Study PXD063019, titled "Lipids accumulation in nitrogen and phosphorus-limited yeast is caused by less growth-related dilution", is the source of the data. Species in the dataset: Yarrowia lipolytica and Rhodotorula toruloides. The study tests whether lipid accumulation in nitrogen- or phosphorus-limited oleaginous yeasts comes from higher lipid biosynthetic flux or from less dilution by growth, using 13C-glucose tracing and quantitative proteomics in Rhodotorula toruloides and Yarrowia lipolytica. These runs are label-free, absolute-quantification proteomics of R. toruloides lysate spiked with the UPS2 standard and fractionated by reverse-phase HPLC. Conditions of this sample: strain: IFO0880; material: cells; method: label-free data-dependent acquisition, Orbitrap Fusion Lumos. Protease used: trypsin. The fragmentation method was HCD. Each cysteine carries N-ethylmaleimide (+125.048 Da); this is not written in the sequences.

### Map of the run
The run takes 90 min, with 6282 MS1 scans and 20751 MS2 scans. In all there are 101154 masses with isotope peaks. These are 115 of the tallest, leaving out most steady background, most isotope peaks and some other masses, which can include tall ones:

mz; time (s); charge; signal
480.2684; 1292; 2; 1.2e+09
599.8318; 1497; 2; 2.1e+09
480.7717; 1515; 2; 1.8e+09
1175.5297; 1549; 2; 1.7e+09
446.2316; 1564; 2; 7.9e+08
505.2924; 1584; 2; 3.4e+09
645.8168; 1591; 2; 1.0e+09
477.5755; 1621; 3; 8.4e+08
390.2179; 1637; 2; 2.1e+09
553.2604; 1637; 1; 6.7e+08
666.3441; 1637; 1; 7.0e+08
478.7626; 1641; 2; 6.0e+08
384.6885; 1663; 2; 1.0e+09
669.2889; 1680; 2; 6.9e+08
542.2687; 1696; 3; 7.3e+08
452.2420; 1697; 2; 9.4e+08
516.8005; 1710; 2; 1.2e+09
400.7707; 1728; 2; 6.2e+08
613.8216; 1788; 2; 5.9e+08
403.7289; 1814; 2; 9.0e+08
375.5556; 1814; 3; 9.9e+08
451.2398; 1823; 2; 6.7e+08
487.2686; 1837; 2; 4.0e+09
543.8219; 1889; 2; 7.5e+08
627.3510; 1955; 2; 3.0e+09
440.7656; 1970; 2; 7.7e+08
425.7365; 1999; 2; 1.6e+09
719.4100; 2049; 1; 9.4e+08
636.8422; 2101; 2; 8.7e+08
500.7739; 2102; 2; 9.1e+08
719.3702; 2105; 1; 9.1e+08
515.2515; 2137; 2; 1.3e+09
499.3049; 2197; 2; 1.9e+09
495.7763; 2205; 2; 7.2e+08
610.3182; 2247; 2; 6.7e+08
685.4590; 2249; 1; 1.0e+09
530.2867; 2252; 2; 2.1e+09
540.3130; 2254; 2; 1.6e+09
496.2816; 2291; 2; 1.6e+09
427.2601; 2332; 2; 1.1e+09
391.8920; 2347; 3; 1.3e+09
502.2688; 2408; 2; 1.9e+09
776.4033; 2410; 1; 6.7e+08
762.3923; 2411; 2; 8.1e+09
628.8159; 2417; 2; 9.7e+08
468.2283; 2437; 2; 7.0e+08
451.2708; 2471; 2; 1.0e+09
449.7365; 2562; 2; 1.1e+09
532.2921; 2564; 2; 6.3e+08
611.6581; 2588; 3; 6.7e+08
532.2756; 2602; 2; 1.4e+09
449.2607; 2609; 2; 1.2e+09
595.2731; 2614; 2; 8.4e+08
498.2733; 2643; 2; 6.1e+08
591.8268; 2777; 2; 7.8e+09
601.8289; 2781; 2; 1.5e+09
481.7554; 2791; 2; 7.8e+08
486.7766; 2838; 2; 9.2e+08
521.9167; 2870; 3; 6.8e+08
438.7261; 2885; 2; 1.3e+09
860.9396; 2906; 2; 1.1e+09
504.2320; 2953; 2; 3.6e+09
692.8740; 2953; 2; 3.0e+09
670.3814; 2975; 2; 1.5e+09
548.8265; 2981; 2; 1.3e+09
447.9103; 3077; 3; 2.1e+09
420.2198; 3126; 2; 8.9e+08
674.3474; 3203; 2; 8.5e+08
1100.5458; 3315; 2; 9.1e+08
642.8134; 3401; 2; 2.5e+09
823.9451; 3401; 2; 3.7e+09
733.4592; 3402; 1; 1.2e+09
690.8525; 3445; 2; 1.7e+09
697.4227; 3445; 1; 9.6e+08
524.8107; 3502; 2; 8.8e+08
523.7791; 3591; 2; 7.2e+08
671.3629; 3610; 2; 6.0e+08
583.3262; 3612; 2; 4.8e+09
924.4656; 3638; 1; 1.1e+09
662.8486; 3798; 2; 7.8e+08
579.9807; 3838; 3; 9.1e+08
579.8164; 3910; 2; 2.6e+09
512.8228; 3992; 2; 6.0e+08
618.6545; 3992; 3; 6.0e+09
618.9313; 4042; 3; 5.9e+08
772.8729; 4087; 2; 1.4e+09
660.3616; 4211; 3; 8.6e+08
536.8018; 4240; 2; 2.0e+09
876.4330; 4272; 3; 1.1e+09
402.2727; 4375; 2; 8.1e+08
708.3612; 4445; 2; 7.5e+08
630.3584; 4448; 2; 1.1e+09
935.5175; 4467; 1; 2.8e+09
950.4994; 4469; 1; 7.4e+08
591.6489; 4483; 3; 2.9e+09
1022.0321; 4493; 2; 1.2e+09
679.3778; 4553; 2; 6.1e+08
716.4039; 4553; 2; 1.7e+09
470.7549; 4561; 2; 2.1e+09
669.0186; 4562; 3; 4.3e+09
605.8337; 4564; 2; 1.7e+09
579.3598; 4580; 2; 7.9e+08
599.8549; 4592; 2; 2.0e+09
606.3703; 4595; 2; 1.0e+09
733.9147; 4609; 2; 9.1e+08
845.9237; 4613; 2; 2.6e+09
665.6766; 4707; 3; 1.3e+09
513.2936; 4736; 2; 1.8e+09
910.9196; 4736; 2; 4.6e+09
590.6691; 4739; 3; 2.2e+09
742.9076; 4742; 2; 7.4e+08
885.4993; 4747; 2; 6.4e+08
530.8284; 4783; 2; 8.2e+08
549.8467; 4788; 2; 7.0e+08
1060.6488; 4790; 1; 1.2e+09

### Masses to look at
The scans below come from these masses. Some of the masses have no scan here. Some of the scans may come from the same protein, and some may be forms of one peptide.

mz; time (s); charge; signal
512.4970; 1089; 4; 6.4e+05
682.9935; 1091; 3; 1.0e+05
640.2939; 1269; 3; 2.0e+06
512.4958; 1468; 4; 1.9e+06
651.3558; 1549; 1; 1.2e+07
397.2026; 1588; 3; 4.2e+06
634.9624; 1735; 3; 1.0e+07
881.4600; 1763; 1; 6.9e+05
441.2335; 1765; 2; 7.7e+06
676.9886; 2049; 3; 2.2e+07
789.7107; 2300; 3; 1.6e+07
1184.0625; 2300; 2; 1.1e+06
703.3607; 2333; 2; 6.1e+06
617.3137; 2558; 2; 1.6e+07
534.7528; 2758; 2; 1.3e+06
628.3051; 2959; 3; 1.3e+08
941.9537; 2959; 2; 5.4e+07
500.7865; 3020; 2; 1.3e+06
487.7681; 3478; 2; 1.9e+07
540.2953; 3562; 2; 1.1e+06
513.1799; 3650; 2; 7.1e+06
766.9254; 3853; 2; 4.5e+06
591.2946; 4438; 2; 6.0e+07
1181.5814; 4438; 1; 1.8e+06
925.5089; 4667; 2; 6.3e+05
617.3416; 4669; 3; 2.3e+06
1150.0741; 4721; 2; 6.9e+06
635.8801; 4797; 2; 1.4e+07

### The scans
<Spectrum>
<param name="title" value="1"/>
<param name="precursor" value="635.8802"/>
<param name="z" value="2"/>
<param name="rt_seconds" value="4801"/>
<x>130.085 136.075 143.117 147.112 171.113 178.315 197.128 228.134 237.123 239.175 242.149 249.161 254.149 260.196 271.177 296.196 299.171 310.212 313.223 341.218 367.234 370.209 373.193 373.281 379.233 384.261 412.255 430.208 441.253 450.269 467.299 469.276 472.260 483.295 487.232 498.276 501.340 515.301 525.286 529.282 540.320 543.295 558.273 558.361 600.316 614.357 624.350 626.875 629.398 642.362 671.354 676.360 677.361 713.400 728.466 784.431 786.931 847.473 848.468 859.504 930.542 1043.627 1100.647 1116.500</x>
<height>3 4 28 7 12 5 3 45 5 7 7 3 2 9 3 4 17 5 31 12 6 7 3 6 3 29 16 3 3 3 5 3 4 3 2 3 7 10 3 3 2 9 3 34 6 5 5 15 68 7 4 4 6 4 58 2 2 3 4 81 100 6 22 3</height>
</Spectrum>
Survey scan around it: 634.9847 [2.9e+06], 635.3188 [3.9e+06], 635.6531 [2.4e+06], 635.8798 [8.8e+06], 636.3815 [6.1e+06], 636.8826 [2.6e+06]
Leading candidate: GLGLAMVAGGAILK [99%]
Fragment annotation: 130.085 -> y1-NH3; 143.117 -> a2; 147.112 -> y1; 171.113 -> b2; 228.134 -> b3; 242.149 -> int(GLA); 260.196 -> y2; 299.171 -> int(GGAI); 313.223 -> a4; 341.218 -> b4; 373.193 -> int(GLAM); 373.281 -> y3; 384.261 -> a5; 412.255 -> b5; 501.340 -> y5; 515.301 -> a6; 525.286 -> b6-H2O; 543.295 -> b6; 558.361 -> y6; 624.350 -> b7-H2O; 626.875 -> parent-H2O++; 629.398 -> y7; 642.362 -> b7; 713.400 -> b8; 728.466 -> y8; 859.504 -> y9; 930.542 -> y10; 1043.627 -> y11; 1100.647 -> y12

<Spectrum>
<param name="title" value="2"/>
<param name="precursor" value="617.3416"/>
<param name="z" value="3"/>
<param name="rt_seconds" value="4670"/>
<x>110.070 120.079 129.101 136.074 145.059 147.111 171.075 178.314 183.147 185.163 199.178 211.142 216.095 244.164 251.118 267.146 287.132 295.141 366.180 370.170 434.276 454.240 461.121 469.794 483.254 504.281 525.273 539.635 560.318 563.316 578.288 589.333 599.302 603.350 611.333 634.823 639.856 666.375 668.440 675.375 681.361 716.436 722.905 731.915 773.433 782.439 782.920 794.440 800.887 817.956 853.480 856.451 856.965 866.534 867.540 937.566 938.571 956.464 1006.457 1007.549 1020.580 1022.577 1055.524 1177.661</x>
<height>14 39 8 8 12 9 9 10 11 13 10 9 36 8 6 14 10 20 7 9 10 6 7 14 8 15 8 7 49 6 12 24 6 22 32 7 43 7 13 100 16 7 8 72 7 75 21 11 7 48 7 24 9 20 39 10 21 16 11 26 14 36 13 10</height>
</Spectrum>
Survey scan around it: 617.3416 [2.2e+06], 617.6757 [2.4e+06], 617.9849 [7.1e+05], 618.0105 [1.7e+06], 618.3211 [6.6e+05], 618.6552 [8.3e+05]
Leading candidate: SGAATLATGLGSFLGAATRK [99%]
Fragment annotation: 120.079 -> imm. F; 129.101 -> y1-H2O; 145.059 -> b2; 147.111 -> y1; 216.095 -> b3; 287.132 -> b4; 370.170 -> b5-H2O; 483.254 -> b6-H2O; 504.281 -> y10++; 589.333 -> y12++; 603.350 -> y6; 611.333 -> parent-H2O+++; 639.856 -> y13++; 666.375 -> y14-H2O++; 675.375 -> y14++; 716.436 -> y7; 722.905 -> y15-H2O++; 731.915 -> y15++; 773.433 -> y16-H2O++; 782.439 -> y16++; 817.956 -> y17++; 853.480 -> y18++; 1007.549 -> y10; 1177.661 -> y12

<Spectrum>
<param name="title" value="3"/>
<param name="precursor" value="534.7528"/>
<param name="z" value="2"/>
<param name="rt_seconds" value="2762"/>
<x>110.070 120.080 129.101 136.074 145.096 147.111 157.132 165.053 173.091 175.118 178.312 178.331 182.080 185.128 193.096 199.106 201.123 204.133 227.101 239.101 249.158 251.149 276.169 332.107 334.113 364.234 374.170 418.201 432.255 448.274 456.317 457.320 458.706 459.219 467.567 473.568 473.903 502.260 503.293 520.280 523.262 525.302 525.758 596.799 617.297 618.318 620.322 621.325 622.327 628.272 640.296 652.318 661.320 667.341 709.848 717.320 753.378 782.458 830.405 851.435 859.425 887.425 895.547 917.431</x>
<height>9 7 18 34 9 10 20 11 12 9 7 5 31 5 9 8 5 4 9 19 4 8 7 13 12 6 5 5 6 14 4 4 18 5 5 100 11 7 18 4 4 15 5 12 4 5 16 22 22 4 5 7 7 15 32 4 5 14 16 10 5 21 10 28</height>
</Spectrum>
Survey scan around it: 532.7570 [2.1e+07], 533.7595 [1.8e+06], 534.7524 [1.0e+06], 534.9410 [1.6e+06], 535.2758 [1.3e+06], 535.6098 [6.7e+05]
Leading candidate: LHITSDYGY [98%]
Fragment annotation: 110.070 -> imm. H; 136.074 -> imm. Y; 182.080 -> y1; 239.101 -> y2; 251.149 -> b2; 364.234 -> b3; 667.341 -> b6; 830.405 -> b7; 859.425 -> a8; 887.425 -> b8

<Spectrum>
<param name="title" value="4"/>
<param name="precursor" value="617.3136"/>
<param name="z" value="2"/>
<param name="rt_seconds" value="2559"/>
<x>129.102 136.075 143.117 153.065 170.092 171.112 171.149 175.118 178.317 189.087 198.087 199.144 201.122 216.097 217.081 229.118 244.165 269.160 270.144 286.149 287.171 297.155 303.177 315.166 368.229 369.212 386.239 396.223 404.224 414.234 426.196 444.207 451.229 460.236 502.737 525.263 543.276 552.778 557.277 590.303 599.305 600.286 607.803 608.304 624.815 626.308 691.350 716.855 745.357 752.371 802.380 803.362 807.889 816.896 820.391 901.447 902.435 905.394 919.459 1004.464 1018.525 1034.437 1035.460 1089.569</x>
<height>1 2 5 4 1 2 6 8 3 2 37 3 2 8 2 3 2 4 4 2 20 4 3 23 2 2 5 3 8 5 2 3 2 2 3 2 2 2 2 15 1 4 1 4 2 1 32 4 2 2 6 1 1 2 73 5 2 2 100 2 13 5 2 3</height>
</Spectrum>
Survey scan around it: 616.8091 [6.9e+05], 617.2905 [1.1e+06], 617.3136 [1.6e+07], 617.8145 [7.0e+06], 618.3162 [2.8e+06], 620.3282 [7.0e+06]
Leading candidate: GSAVVETWTQR [99%]
Fragment annotation: 143.117 -> int(AV-CO); 171.112 -> int(AV); 171.149 -> int(VV-CO); 175.118 -> y1; 198.087 -> b3-H2O; 199.144 -> int(VV); 201.122 -> int(VE-CO); 216.097 -> b3; 229.118 -> int(VE); 286.149 -> y2-NH3; 287.171 -> a4; 297.155 -> b4-H2O; 303.177 -> y2; 315.166 -> b4; 386.239 -> a5; 396.223 -> b5-H2O; 404.224 -> y3; 414.234 -> b5; 451.229 -> y7-H2O++; 460.236 -> y7++; 525.263 -> b6-H2O; 543.276 -> b6; 590.303 -> y4; 608.304 -> parent-H2O++; 626.308 -> b7-H2O; 691.350 -> y5; 802.380 -> y6-H2O; 803.362 -> y6-NH3; 820.391 -> y6; 901.447 -> y7-H2O; 902.435 -> y7-NH3; 919.459 -> y7; 1018.525 -> y8; 1089.569 -> y9

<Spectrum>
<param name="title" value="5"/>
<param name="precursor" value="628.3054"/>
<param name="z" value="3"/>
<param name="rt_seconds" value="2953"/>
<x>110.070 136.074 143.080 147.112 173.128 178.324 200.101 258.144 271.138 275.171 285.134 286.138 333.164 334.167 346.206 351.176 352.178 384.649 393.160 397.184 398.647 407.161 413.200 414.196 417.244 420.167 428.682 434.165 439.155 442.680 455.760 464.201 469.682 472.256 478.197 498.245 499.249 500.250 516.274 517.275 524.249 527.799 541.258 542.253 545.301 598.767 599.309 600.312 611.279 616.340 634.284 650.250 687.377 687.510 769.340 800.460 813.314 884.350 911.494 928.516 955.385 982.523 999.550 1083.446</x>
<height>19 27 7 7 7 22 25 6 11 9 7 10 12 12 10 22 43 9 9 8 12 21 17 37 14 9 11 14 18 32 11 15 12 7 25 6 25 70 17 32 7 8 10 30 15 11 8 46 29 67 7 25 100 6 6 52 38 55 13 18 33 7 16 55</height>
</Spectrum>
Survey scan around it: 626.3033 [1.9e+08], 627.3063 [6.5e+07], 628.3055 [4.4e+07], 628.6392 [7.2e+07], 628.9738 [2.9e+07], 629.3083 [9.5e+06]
Leading candidate: DAHDPNYAAQLAAQAAQK [99%]
Fragment annotation: 110.070 -> imm. H; 136.074 -> imm. Y; 143.080 -> int(AA); 147.112 -> y1; 200.101 -> int(AQ); 258.144 -> y2-NH3; 271.138 -> int(AAQ); 275.171 -> y2; 346.206 -> y3; 398.647 -> b7-NH3++; 407.161 -> b7++; 417.244 -> y4; 434.165 -> b8-NH3++; 439.155 -> b4; 442.680 -> b8++; 469.682 -> b9-NH3++; 478.197 -> b9++; 545.301 -> y5; 598.767 -> b11++; 599.309 -> y6-NH3; 616.340 -> y6; 634.284 -> b12++; 650.250 -> b6; 687.377 -> y7; 800.460 -> y8; 813.314 -> b7; 884.350 -> b8; 911.494 -> y9-NH3; 928.516 -> y9; 955.385 -> b9; 982.523 -> y10-NH3; 999.550 -> y10; 1083.446 -> b10

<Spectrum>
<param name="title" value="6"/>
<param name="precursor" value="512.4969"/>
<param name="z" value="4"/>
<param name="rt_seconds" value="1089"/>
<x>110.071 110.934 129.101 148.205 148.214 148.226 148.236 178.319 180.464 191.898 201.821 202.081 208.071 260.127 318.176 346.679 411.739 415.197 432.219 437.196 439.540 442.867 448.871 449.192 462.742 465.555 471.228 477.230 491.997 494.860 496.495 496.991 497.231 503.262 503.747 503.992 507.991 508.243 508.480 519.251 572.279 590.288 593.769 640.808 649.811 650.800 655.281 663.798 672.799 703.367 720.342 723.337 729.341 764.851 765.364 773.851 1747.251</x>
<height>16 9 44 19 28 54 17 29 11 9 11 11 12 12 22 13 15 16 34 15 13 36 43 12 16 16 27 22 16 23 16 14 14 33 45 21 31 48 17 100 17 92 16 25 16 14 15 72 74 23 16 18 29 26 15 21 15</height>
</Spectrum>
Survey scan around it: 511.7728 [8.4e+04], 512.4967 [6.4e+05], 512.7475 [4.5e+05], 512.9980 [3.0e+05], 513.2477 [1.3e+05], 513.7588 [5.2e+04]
Leading candidate: KGDTVTM(+15.99)HYHGTLASNGNK [99%]
Fragment annotation: 110.071 -> imm. H; 129.101 -> y1-H2O; 202.081 -> int(SN); 260.127 -> y5++; 318.176 -> y3; 415.197 -> y4-NH3; 432.219 -> y4; 448.871 -> b12+++; 496.495 -> parent-CH4SO++++; 507.991 -> parent-H2O++++; 508.243 -> parent-NH3++++; 519.251 -> y5; 572.279 -> y6-H2O; 590.288 -> y6; 593.769 -> b10++; 640.808 -> y12-H2O++; 649.811 -> y12++; 663.798 -> b12-H2O++; 672.799 -> b12++; 703.367 -> y7; 720.342 -> b13-H2O++; 723.337 -> y13++; 729.341 -> b13++; 764.851 -> b14++; 773.851 -> y14++

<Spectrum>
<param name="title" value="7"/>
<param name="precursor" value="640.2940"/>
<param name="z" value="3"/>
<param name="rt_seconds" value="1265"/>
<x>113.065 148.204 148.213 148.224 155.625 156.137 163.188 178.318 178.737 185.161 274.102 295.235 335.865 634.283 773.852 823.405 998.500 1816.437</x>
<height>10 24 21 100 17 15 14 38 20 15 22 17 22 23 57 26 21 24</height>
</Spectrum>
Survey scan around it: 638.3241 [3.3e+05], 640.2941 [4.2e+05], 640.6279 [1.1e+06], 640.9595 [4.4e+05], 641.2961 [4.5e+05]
Leading candidate: GDTVTM(+15.99)HYHGTLASNGNK [60%]
Fragment annotation: 274.102 -> b3; 634.283 -> parent-H2O+++; 773.852 -> y14++; 823.405 -> y15++; 998.500 -> y10

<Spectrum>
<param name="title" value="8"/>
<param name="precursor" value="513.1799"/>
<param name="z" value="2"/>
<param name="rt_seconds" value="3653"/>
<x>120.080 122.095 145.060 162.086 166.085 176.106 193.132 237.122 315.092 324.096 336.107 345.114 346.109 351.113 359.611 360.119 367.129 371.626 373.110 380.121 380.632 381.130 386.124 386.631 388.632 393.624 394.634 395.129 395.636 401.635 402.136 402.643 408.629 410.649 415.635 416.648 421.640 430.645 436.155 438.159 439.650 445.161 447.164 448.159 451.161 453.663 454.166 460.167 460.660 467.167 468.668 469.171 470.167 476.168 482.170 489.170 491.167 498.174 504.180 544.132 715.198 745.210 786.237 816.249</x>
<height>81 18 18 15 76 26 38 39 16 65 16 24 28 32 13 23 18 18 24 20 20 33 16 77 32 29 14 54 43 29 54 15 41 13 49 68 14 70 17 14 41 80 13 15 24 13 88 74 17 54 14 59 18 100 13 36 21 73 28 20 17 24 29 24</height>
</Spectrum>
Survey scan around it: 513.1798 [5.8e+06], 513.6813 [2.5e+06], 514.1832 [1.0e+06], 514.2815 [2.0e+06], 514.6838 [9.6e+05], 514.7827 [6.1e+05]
Leading candidate: none found

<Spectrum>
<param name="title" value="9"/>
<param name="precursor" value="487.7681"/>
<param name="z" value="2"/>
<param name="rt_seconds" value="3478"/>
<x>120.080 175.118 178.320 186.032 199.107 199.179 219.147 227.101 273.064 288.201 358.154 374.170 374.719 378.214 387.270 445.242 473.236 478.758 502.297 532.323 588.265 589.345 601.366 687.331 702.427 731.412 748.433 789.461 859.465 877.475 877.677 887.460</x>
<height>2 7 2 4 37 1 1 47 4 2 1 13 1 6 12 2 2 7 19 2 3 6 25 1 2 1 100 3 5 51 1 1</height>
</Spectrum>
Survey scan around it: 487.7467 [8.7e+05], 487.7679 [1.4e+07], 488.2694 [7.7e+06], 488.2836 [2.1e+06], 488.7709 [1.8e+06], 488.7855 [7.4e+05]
Leading candidate: no reliable match

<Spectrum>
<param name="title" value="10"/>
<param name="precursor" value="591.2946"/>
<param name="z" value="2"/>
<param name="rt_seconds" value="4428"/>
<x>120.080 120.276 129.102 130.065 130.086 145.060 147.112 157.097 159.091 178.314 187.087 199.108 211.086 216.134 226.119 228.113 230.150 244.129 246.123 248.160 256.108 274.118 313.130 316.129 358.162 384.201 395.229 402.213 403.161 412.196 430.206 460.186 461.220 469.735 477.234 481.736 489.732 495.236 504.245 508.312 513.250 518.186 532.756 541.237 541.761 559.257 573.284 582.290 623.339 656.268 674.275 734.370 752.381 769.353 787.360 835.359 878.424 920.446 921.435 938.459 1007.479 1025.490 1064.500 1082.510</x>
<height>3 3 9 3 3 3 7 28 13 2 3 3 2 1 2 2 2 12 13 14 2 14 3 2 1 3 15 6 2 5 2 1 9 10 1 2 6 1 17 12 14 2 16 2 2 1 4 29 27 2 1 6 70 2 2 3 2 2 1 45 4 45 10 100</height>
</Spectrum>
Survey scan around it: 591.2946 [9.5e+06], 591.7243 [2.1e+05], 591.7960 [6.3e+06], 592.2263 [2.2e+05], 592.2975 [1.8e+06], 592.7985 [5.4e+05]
Leading candidate: VGSWEDLFTK [99%]
Fragment annotation: 120.080 -> imm. F; 129.102 -> a2; 130.086 -> y1-NH3; 145.060 -> int(GS); 147.112 -> y1; 157.097 -> b2; 159.091 -> imm. W; 216.134 -> a3; 226.119 -> b3-H2O; 230.150 -> y2-H2O; 244.129 -> b3; 246.123 -> int(SW-CO); 248.160 -> y2; 256.108 -> int(SW-H2O); 274.118 -> int(SW); 316.129 -> int(WE); 358.162 -> int(EDL); 395.229 -> y3; 402.213 -> a4; 403.161 -> int(SWE); 412.196 -> b4-H2O; 430.206 -> b4; 461.220 -> y7-NH3++; 469.735 -> y7++; 477.234 -> int(DLFT); 504.245 -> y8-H2O++; 508.312 -> y4; 513.250 -> y8++; 518.186 -> int(SWED); 532.756 -> y9-H2O++; 541.237 -> b5-H2O; 541.761 -> y9++; 582.290 -> parent-H2O++; 623.339 -> y5; 656.268 -> b6-H2O; 674.275 -> b6; 734.370 -> y6-H2O; 752.381 -> y6; 769.353 -> b7-H2O; 787.360 -> b7; 920.446 -> y7-H2O; 921.435 -> y7-NH3; 938.459 -> y7; 1007.479 -> y8-H2O; 1025.490 -> y8; 1064.500 -> y9-H2O; 1082.510 -> y9

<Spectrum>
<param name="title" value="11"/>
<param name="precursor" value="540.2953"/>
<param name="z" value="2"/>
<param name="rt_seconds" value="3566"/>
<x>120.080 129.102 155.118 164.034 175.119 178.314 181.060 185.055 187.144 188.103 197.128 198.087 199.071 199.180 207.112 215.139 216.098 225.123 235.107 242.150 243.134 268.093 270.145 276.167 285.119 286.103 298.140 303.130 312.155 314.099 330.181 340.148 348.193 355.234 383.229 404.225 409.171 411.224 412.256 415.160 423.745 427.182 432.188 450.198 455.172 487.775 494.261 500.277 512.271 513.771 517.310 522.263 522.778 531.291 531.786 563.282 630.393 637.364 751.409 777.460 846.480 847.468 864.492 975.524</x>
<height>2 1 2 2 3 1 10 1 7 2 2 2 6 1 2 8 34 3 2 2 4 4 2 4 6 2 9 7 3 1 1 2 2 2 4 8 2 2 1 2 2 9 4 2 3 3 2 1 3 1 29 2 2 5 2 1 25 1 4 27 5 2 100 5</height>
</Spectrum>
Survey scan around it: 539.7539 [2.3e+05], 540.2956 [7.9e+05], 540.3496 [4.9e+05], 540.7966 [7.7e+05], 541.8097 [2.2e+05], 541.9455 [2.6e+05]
Leading candidate: AGYTGIIAGTR [75%]
Fragment annotation: 175.119 -> y1; 242.150 -> int(IAG); 276.167 -> y2; 355.234 -> int(GIIA); 404.225 -> y4; 432.188 -> b5-H2O; 450.198 -> b5; 500.277 -> y5-NH3; 517.310 -> y5; 531.291 -> parent-H2O++; 531.786 -> parent-NH3++; 563.282 -> b6; 630.393 -> y6

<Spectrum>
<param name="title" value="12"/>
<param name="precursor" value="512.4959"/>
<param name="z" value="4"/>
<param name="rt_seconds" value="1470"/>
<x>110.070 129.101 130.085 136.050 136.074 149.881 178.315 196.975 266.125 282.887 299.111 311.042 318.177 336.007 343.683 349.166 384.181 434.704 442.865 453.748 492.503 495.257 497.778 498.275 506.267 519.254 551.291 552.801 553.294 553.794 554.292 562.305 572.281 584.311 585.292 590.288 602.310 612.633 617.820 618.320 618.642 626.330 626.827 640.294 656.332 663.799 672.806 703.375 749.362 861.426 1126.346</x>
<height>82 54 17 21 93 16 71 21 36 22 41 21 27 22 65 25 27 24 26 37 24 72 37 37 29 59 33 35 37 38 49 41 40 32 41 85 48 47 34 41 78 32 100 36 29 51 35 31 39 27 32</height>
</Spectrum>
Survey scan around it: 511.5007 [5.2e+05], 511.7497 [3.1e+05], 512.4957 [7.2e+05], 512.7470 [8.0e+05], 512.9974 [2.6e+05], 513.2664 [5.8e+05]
Same precursor as scan 6, but 6 min later. Recurring here: scan 6's b12++, y3, y5, y6 and y7.
Leading candidate: KGDTVTM(+15.99)HYHGTLASNGNK [90%]
Fragment annotation: 110.070 -> imm. H; 129.101 -> y1-H2O; 130.085 -> y1-NH3; 136.074 -> imm. Y; 318.177 -> y3; 343.683 -> y7-NH3++; 384.181 -> b4-H2O; 434.704 -> b8-H2O++; 519.254 -> y5; 572.281 -> y6-H2O; 584.311 -> b6-H2O; 585.292 -> b6-NH3; 590.288 -> y6; 602.310 -> b6; 640.294 -> y18+++; 663.799 -> b12-H2O++; 672.806 -> b12++; 703.375 -> y7; 749.362 -> b7; 861.426 -> y9

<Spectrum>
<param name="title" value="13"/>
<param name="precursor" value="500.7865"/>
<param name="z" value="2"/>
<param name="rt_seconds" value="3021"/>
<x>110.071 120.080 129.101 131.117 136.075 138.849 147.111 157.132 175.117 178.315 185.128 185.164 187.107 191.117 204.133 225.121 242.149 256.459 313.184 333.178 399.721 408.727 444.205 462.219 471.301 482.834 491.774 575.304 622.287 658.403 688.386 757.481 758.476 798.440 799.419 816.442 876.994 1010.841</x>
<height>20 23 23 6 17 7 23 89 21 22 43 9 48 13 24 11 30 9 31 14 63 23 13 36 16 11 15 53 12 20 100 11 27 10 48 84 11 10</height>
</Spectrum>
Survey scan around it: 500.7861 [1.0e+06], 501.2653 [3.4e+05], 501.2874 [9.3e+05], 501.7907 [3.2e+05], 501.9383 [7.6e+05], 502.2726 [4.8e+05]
Leading candidate: ALQLLEEGK [99%]
Fragment annotation: 129.101 -> y1-H2O; 147.111 -> y1; 157.132 -> a2; 185.128 -> b2; 187.107 -> y2-NH3; 204.133 -> y2; 242.149 -> int(LQ); 313.184 -> b3; 333.178 -> y3; 399.721 -> y7-H2O++; 408.727 -> y7++; 444.205 -> y4-H2O; 462.219 -> y4; 491.774 -> parent-H2O++; 575.304 -> y5; 688.386 -> y6; 798.440 -> y7-H2O; 799.419 -> y7-NH3; 816.442 -> y7

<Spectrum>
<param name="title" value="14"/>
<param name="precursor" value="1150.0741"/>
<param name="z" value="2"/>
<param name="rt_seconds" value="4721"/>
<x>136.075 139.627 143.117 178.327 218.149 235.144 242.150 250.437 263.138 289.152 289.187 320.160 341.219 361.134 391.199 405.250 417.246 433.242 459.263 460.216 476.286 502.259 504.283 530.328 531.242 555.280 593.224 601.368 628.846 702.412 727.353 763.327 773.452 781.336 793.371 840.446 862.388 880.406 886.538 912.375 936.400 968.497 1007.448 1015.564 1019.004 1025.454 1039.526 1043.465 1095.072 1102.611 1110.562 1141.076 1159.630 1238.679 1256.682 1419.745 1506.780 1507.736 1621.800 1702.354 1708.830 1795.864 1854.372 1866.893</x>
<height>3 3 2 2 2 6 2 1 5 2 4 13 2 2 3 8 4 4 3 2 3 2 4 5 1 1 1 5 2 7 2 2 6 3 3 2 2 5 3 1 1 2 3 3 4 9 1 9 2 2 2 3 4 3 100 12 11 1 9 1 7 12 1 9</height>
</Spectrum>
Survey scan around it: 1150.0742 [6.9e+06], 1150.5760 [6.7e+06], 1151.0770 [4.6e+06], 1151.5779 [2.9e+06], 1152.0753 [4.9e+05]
Leading candidate: YVGIASSDSYPGSELATALQAAK [99%]
Fragment annotation: 136.075 -> imm. Y; 218.149 -> y2; 235.144 -> a2; 242.150 -> int(LQ); 263.138 -> b2; 289.187 -> y3; 320.160 -> b3; 341.219 -> int(VGIA); 361.134 -> int(ASSD); 405.250 -> a4; 417.246 -> y4; 433.242 -> b4; 476.286 -> a5; 504.283 -> b5; 530.328 -> y5; 555.280 -> int(PGSELA); 601.368 -> y6; 628.846 -> y13++; 702.412 -> y7; 773.452 -> y8; 793.371 -> b8; 862.388 -> b9-H2O; 880.406 -> b9; 886.538 -> y9; 1015.564 -> y10; 1019.004 -> y21++; 1025.454 -> b10-H2O; 1043.465 -> b10; 1102.611 -> y11; 1141.076 -> parent-H2O++; 1159.630 -> y12; 1238.679 -> y13-H2O; 1256.682 -> y13; 1419.745 -> y14; 1506.780 -> y15; 1621.800 -> y16; 1708.830 -> y17; 1795.864 -> y18; 1866.893 -> y19

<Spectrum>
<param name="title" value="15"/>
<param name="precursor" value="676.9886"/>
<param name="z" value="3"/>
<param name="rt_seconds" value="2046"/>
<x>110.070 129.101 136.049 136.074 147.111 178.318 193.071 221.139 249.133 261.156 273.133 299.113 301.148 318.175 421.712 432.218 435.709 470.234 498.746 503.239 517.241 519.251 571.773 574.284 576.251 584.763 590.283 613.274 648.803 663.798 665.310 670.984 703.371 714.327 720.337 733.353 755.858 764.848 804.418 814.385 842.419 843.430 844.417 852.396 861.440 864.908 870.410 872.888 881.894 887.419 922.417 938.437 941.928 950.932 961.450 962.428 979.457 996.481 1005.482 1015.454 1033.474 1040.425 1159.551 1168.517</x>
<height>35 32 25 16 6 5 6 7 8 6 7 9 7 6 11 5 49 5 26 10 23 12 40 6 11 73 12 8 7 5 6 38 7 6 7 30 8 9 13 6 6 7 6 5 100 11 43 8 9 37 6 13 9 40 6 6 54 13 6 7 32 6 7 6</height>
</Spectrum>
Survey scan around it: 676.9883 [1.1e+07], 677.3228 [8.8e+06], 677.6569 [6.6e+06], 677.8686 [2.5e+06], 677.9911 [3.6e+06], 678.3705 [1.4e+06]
Compared with scan 12, this peptide measures about 18.01 Da lighter. Shared peaks include that scan's y3, y5, y6, y7 and y9. Moved by the same mass, divided by the ion's charge: scan 12's b12++ to 663.798.
Leading candidate: KGDTVT(-18.01)MHYH(+15.99)GTLASNGNK [80%] / KGDTVT(-18.01)M(+15.99)HYHGTLASNGNK [5%]
Positional isomers that this scan does not fully resolve.
Fragment annotation (first sequence): 110.070 -> imm. H; 129.101 -> y1-H2O; 136.074 -> imm. Y; 147.111 -> y1; 261.156 -> y2; 301.148 -> b3; 318.175 -> y3; 432.218 -> y4; 498.746 -> y10-H2O++; 519.251 -> y5; 576.251 -> b10-NH3++; 584.763 -> b10++; 590.283 -> y6; 613.274 -> b11++; 648.803 -> y12-H2O++; 663.798 -> b12++; 670.984 -> parent-H2O+++; 703.371 -> y7; 714.327 -> y13-H2O++; 720.337 -> b13++; 755.858 -> b14++; 764.848 -> y14++; 804.418 -> y8; 814.385 -> y15++; 843.430 -> y9-H2O; 844.417 -> y9-NH3; 852.396 -> b8; 861.440 -> y9; 864.908 -> y16++; 922.417 -> y17++; 941.928 -> b18++; 950.932 -> y18++; 996.481 -> y10-H2O; 1015.454 -> b9; 1159.551 -> y11-H2O; 1168.517 -> b10

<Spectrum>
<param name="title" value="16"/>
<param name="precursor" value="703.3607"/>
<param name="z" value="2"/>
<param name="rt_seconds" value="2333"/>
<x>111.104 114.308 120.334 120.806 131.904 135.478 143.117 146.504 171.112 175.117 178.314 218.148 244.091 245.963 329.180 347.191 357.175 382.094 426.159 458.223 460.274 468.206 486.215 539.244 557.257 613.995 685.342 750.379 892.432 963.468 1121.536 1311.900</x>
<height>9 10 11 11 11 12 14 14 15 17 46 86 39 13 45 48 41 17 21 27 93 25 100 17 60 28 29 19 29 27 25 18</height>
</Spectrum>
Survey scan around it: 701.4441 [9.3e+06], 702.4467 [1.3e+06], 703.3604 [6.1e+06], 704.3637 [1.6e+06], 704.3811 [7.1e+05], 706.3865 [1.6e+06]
Leading candidate: unknown

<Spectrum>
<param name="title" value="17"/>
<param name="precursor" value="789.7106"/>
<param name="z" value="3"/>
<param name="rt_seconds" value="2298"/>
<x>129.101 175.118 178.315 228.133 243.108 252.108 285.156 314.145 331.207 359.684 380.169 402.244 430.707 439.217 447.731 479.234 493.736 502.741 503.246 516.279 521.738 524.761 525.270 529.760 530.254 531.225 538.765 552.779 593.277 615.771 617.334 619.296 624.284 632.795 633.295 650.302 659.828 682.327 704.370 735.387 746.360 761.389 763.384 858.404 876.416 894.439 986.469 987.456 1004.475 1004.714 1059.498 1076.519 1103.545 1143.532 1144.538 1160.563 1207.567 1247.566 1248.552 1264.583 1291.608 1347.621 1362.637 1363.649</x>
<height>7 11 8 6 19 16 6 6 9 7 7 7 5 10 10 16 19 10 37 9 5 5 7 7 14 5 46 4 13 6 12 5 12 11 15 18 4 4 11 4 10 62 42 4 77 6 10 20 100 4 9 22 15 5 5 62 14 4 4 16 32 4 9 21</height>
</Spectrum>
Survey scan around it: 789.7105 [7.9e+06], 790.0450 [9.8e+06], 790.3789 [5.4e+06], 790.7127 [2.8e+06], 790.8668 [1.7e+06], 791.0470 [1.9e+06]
Leading candidate: NHQVNGINQAMGVQDGSTNAGVR [99%]
Fragment annotation: 175.118 -> y1; 228.133 -> int(QV); 243.108 -> int(NQ); 252.108 -> b2; 285.156 -> int(NGI); 314.145 -> int(NQA); 331.207 -> y3; 380.169 -> b3; 402.244 -> y4; 430.707 -> b8-NH3++; 439.217 -> b8++; 479.234 -> b4; 493.736 -> y10-H2O++; 502.741 -> y10++; 503.246 -> b9++; 529.760 -> b10-H2O++; 530.254 -> b10-NH3++; 538.765 -> b10++; 593.277 -> b5; 617.334 -> y6; 624.284 -> b12-NH3++; 632.795 -> b12++; 633.295 -> b12++ 13C; 650.302 -> b6; 682.327 -> b13++; 704.370 -> y7; 735.387 -> a7; 746.360 -> b14++; 761.389 -> y8; 763.384 -> b7; 858.404 -> y9-H2O; 876.416 -> y9; 986.469 -> y10-H2O; 1004.475 -> y10; 1059.498 -> b10-NH3; 1076.519 -> b10; 1103.545 -> y11; 1143.532 -> y12-NH3; 1144.538 -> y12-NH3 13C; 1160.563 -> y12; 1207.567 -> b11; 1247.566 -> b12-NH3; 1264.583 -> b12; 1291.608 -> y13; 1362.637 -> y14; 1363.649 -> b13

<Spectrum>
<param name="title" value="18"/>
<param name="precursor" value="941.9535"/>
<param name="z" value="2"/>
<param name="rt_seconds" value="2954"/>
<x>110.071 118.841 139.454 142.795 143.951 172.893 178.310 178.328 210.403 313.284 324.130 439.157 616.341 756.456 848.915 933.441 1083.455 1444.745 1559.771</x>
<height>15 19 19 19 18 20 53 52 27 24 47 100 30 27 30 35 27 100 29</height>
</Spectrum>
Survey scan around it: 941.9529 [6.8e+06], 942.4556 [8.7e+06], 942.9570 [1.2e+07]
The same neutral mass as scan 5, in a different charge state and at about the same time. Recurring here: scan 5's b4, b10 and y6.
Leading candidate: DAHDPNYAAQLAAQAAQK [90%]
Fragment annotation: 110.071 -> imm. H; 324.130 -> b3; 439.157 -> b4; 616.341 -> y6; 848.915 -> y16++; 933.441 -> parent-NH3++; 1083.455 -> b10; 1444.745 -> y14; 1559.771 -> y15

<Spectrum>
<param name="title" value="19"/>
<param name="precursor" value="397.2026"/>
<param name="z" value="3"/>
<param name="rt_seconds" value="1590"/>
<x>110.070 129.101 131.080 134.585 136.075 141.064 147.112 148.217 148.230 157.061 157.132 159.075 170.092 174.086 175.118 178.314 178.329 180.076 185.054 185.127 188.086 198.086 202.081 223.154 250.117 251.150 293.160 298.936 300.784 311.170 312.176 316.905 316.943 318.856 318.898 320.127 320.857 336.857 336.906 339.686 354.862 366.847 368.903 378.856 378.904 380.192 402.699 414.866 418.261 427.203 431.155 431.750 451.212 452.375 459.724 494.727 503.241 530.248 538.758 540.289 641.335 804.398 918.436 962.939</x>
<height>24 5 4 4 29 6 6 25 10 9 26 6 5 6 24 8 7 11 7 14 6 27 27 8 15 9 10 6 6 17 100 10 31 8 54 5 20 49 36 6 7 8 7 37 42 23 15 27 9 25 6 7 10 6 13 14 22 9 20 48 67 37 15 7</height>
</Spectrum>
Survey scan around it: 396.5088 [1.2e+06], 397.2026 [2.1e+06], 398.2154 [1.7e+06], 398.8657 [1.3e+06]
Leading candidate: IASNYTLDHR [99%]
Fragment annotation: 110.070 -> imm. H; 131.080 -> int(AS-CO); 136.075 -> imm. Y; 141.064 -> int(AS-H2O); 157.132 -> a2; 159.075 -> int(AS); 174.086 -> int(SN-CO); 175.118 -> y1; 185.127 -> b2; 202.081 -> int(SN); 312.176 -> y2; 402.699 -> y6++; 427.203 -> y3; 451.212 -> y7-NH3++; 459.724 -> y7++; 494.727 -> y8-NH3++; 503.241 -> y8++; 530.248 -> y9-NH3++; 538.758 -> y9++; 540.289 -> y4; 641.335 -> y5; 804.398 -> y6; 918.436 -> y7

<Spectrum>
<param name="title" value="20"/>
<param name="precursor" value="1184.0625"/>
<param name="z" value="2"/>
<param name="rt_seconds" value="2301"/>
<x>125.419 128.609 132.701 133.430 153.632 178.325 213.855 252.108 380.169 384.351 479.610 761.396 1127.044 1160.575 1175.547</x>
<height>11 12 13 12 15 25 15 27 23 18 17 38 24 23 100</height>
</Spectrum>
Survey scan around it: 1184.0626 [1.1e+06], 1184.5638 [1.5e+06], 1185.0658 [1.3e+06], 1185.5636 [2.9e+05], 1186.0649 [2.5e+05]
Same neutral mass as scan 17, at another charge and at about the same time. Recurring here: that scan's b2, b3, y8 and y12.
Leading candidate: NHQVNGINQAMGVQDGSTNAGVR [60%]
Fragment annotation: 252.108 -> b2; 380.169 -> b3; 761.396 -> y8; 1127.044 -> y22++; 1160.575 -> y12; 1175.547 -> parent-NH3++

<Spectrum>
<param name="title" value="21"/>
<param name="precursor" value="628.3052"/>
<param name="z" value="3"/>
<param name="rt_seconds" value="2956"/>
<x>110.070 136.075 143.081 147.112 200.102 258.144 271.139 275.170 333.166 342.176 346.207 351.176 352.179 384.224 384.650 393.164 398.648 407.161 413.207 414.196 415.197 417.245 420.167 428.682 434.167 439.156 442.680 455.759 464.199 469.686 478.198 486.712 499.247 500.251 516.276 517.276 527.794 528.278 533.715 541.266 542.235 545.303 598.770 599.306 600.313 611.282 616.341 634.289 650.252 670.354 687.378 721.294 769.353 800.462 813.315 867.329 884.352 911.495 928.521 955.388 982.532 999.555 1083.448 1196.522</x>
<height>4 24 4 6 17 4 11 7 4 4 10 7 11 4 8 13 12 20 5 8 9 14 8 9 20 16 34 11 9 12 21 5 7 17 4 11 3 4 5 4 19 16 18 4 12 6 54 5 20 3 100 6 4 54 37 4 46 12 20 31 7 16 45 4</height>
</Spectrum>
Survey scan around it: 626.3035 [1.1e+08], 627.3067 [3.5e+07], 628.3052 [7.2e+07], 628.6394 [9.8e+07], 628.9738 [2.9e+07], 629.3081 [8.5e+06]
Same precursor as scan 5 and at about the same time. Shared peaks include that scan's y3, y4, y5, y6, y7, y8, y9 and y10.
Leading candidate: DAHDPNYAAQLAAQAAQK [99%]
Fragment annotation: 110.070 -> imm. H; 136.075 -> imm. Y; 143.081 -> int(AA); 147.112 -> y1; 200.102 -> int(AQ); 258.144 -> y2-NH3; 271.139 -> int(AAQ); 275.170 -> y2; 342.176 -> int(AAQA); 346.207 -> y3; 384.224 -> int(AAQL); 398.648 -> b7-NH3++; 407.161 -> b7++; 417.245 -> y4; 434.167 -> b8-NH3++; 439.156 -> b4; 442.680 -> b8++; 469.686 -> b9-NH3++; 478.198 -> b9++; 528.278 -> y5-NH3; 533.715 -> b10-NH3++; 545.303 -> y5; 598.770 -> b11++; 616.341 -> y6; 634.289 -> b12++; 650.252 -> b6; 670.354 -> y7-NH3; 687.378 -> y7; 769.353 -> b15++; 800.462 -> y8; 813.315 -> b7; 867.329 -> b8-NH3; 884.352 -> b8; 911.495 -> y9-NH3; 928.521 -> y9; 955.388 -> b9; 982.532 -> y10-NH3; 999.555 -> y10; 1083.448 -> b10; 1196.522 -> b11

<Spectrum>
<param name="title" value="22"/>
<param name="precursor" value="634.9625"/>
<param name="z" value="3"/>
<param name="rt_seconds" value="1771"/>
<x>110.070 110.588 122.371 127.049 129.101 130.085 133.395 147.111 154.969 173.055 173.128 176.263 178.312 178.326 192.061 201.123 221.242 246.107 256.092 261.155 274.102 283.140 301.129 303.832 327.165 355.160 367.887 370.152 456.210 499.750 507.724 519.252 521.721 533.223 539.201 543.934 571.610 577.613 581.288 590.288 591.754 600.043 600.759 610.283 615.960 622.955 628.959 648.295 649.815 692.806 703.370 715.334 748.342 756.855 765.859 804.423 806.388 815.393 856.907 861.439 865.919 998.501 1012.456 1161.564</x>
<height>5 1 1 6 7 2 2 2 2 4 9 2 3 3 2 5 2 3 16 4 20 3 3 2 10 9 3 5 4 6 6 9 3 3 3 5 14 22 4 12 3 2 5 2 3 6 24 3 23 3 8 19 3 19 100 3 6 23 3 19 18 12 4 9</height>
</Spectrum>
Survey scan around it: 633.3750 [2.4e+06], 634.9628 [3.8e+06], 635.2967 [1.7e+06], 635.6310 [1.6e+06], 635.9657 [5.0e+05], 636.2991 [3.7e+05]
Compared with scan 12, the neutral mass is about 144.09 Da lighter. Recurring here: that scan's y5, y6, y7 and y9. Shifted by that mass, divided by the ion's charge: that scan's b12++ to 600.759 (b11++ here).
Leading candidate: GDTVTMHYHGTLASNGNK [99%]
Fragment annotation: 110.070 -> imm. H; 129.101 -> y1-H2O; 130.085 -> y1-NH3; 147.111 -> y1; 173.055 -> b2; 173.128 -> int(TV-CO); 201.123 -> int(TV); 246.107 -> a3; 256.092 -> b3-H2O; 261.155 -> y2; 274.102 -> b3; 301.129 -> int(HY); 355.160 -> b4-H2O; 370.152 -> int(TMH); 456.210 -> b5-H2O; 499.750 -> y10++; 519.252 -> y5; 521.721 -> b9++; 543.934 -> y15+++; 577.613 -> y16+++; 581.288 -> y11++; 590.288 -> y6; 591.754 -> b11-H2O++; 600.759 -> b11++; 615.960 -> y17+++; 628.959 -> parent-H2O+++; 648.295 -> b12-H2O++; 649.815 -> y12++; 692.806 -> b13++; 703.370 -> y7; 715.334 -> y13++; 756.855 -> y14-H2O++; 765.859 -> y14++; 804.423 -> y8; 806.388 -> y15-H2O++; 815.393 -> y15++; 856.907 -> y16-H2O++; 861.439 -> y9; 865.919 -> y16++; 998.501 -> y10; 1161.564 -> y11

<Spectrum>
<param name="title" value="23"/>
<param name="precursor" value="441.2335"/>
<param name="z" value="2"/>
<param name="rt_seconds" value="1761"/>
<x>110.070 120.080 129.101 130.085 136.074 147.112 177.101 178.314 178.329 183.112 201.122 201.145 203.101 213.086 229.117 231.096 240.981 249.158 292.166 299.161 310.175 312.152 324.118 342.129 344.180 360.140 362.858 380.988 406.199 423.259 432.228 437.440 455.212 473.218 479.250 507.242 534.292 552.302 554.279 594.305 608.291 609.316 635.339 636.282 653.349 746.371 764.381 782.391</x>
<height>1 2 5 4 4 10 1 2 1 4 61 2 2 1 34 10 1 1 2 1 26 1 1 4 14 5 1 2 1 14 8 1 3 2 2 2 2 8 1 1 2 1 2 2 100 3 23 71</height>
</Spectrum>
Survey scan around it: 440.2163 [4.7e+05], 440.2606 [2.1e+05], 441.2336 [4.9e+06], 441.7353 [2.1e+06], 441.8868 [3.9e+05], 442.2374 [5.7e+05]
Leading candidate: VETELYK [99%]
Fragment annotation: 129.101 -> y1-H2O; 130.085 -> y1-NH3; 136.074 -> imm. Y; 147.112 -> y1; 201.122 -> a2; 203.101 -> int(ET-CO); 213.086 -> int(ET-H2O); 229.117 -> b2; 231.096 -> int(ET); 292.166 -> y2-H2O; 310.175 -> y2; 312.152 -> b3-H2O; 342.129 -> int(ETE-H2O); 344.180 -> int(TEL); 360.140 -> int(ETE); 406.199 -> int(ELY); 423.259 -> y3; 432.228 -> parent-H2O++; 507.242 -> int(TELY); 534.292 -> y4-H2O; 552.302 -> y4; 554.279 -> b5-H2O; 635.339 -> y5-H2O; 653.349 -> y5; 764.381 -> y6-H2O; 782.391 -> y6

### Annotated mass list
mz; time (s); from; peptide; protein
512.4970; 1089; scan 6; KGDTVTM(+15.99)HYHGTLASNGNK; peptidylprolyl isomerase (A0A061B4V9)
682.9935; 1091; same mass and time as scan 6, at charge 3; KGDTVTM(+15.99)HYHGTLASNGNK; peptidylprolyl isomerase (A0A061B4V9)
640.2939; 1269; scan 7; GDTVTM(+15.99)HYHGTLASNGNK (uncertain); peptidylprolyl isomerase (A0A061B4V9), if the peptide is right
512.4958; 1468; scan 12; KGDTVTM(+15.99)HYHGTLASNGNK; peptidylprolyl isomerase (A0A061B4V9)
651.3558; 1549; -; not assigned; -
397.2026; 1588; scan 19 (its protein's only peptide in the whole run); IASNYTLDHR; Phenol 2-monooxygenase (A0A2T0AD14) (rests on one peptide)
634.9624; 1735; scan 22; GDTVTMHYHGTLASNGNK; peptidylprolyl isomerase (A0A061B4V9)
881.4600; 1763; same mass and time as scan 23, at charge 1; VETELYK; BY PROTMAP: gi|342319849|gb|EGU11794.1| MPU1p [Rhodotorula glutinis ATCC 204091] (A0A0K3CBJ3)
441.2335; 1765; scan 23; VETELYK; BY PROTMAP: gi|342319849|gb|EGU11794.1| MPU1p [Rhodotorula glutinis ATCC 204091] (A0A0K3CBJ3)
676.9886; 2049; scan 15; KGDTVT(-18.01)MHYH(+15.99)GTLASNGNK (site uncertain); peptidylprolyl isomerase (A0A061B4V9)
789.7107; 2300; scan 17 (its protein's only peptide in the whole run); NHQVNGINQAMGVQDGSTNAGVR; Uncharacterized protein (A0A0K3CMB8) (rests on one peptide)
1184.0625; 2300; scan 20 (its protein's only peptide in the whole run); NHQVNGINQAMGVQDGSTNAGVR (uncertain); Uncharacterized protein (A0A0K3CMB8), if the peptide is right (rests on one peptide)
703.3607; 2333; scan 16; not assigned; -
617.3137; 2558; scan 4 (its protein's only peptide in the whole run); GSAVVETWTQR; Capsule protein, glycosyltransferase family 69 protein (A0A511KAS6) (rests on one peptide)
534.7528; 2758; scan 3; LHITSDYGY; peptidylprolyl isomerase (A0A061B4V9)
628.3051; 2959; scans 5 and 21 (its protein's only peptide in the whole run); DAHDPNYAAQLAAQAAQK; BY PROTMAP: gi|342320986|gb|EGU12924.1| Splicing factor 3a [Rhodotorula glutinis ATCC 204091] (A0A0K3CEN4) (rests on one peptide)
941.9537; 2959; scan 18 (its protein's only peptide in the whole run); DAHDPNYAAQLAAQAAQK; BY PROTMAP: gi|342320986|gb|EGU12924.1| Splicing factor 3a [Rhodotorula glutinis ATCC 204091] (A0A0K3CEN4) (rests on one peptide)
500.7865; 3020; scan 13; ALQLLEEGK; BY PROTMAP: gi|342319849|gb|EGU11794.1| MPU1p [Rhodotorula glutinis ATCC 204091] (A0A0K3CBJ3)
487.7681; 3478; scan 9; not assigned; -
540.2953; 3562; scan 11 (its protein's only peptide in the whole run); AGYTGIIAGTR (uncertain); Nicotinate-nucleotide pyrophosphorylase [carboxylating] (A0A1D8NHF9), if the peptide is right (rests on one peptide)
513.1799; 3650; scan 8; not assigned; -
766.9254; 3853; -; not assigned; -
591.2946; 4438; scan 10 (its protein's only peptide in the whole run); VGSWEDLFTK; phosphogluconate dehydrogenase (NADP(+)-dependent, decarboxylating) (A0A0K3CLC4) (rests on one peptide)
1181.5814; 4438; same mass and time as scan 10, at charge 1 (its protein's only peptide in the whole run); VGSWEDLFTK; phosphogluconate dehydrogenase (NADP(+)-dependent, decarboxylating) (A0A0K3CLC4) (rests on one peptide)
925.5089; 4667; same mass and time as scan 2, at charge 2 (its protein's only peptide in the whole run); SGAATLATGLGSFLGAATRK; Transport protein Avl9-domain containing protein (A0A0K3CJU6) (rests on one peptide)
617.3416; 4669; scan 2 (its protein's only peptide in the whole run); SGAATLATGLGSFLGAATRK; Transport protein Avl9-domain containing protein (A0A0K3CJU6) (rests on one peptide)
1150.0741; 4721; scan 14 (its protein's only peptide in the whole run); YVGIASSDSYPGSELATALQAAK; alpha,alpha-trehalase (A0A061BMF9) (rests on one peptide)
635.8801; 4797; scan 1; GLGLAMVAGGAILK; BY PROTMAP: gi|342319849|gb|EGU11794.1| MPU1p [Rhodotorula glutinis ATCC 204091] (A0A0K3CBJ3)

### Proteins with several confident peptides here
- Scans 1, 13 and 23: 3 peptides of BY PROTMAP: gi|342319849|gb|EGU11794.1| MPU1p [Rhodotorula glutinis ATCC 204091] (FGENESH: predicted gene_3.217, A0A0K3CBJ3). These scans cover residues 58-71, 478-486 and 796-802 of its 854 residues.
- Scans 3, 6, 12, 15 and 22: 3 peptides of peptidylprolyl isomerase (AAT19DRAFT_13362, A0A061B4V9). These scans cover residues 19-37 and 76-84 of its 109 residues. Scan 7 may belong here too.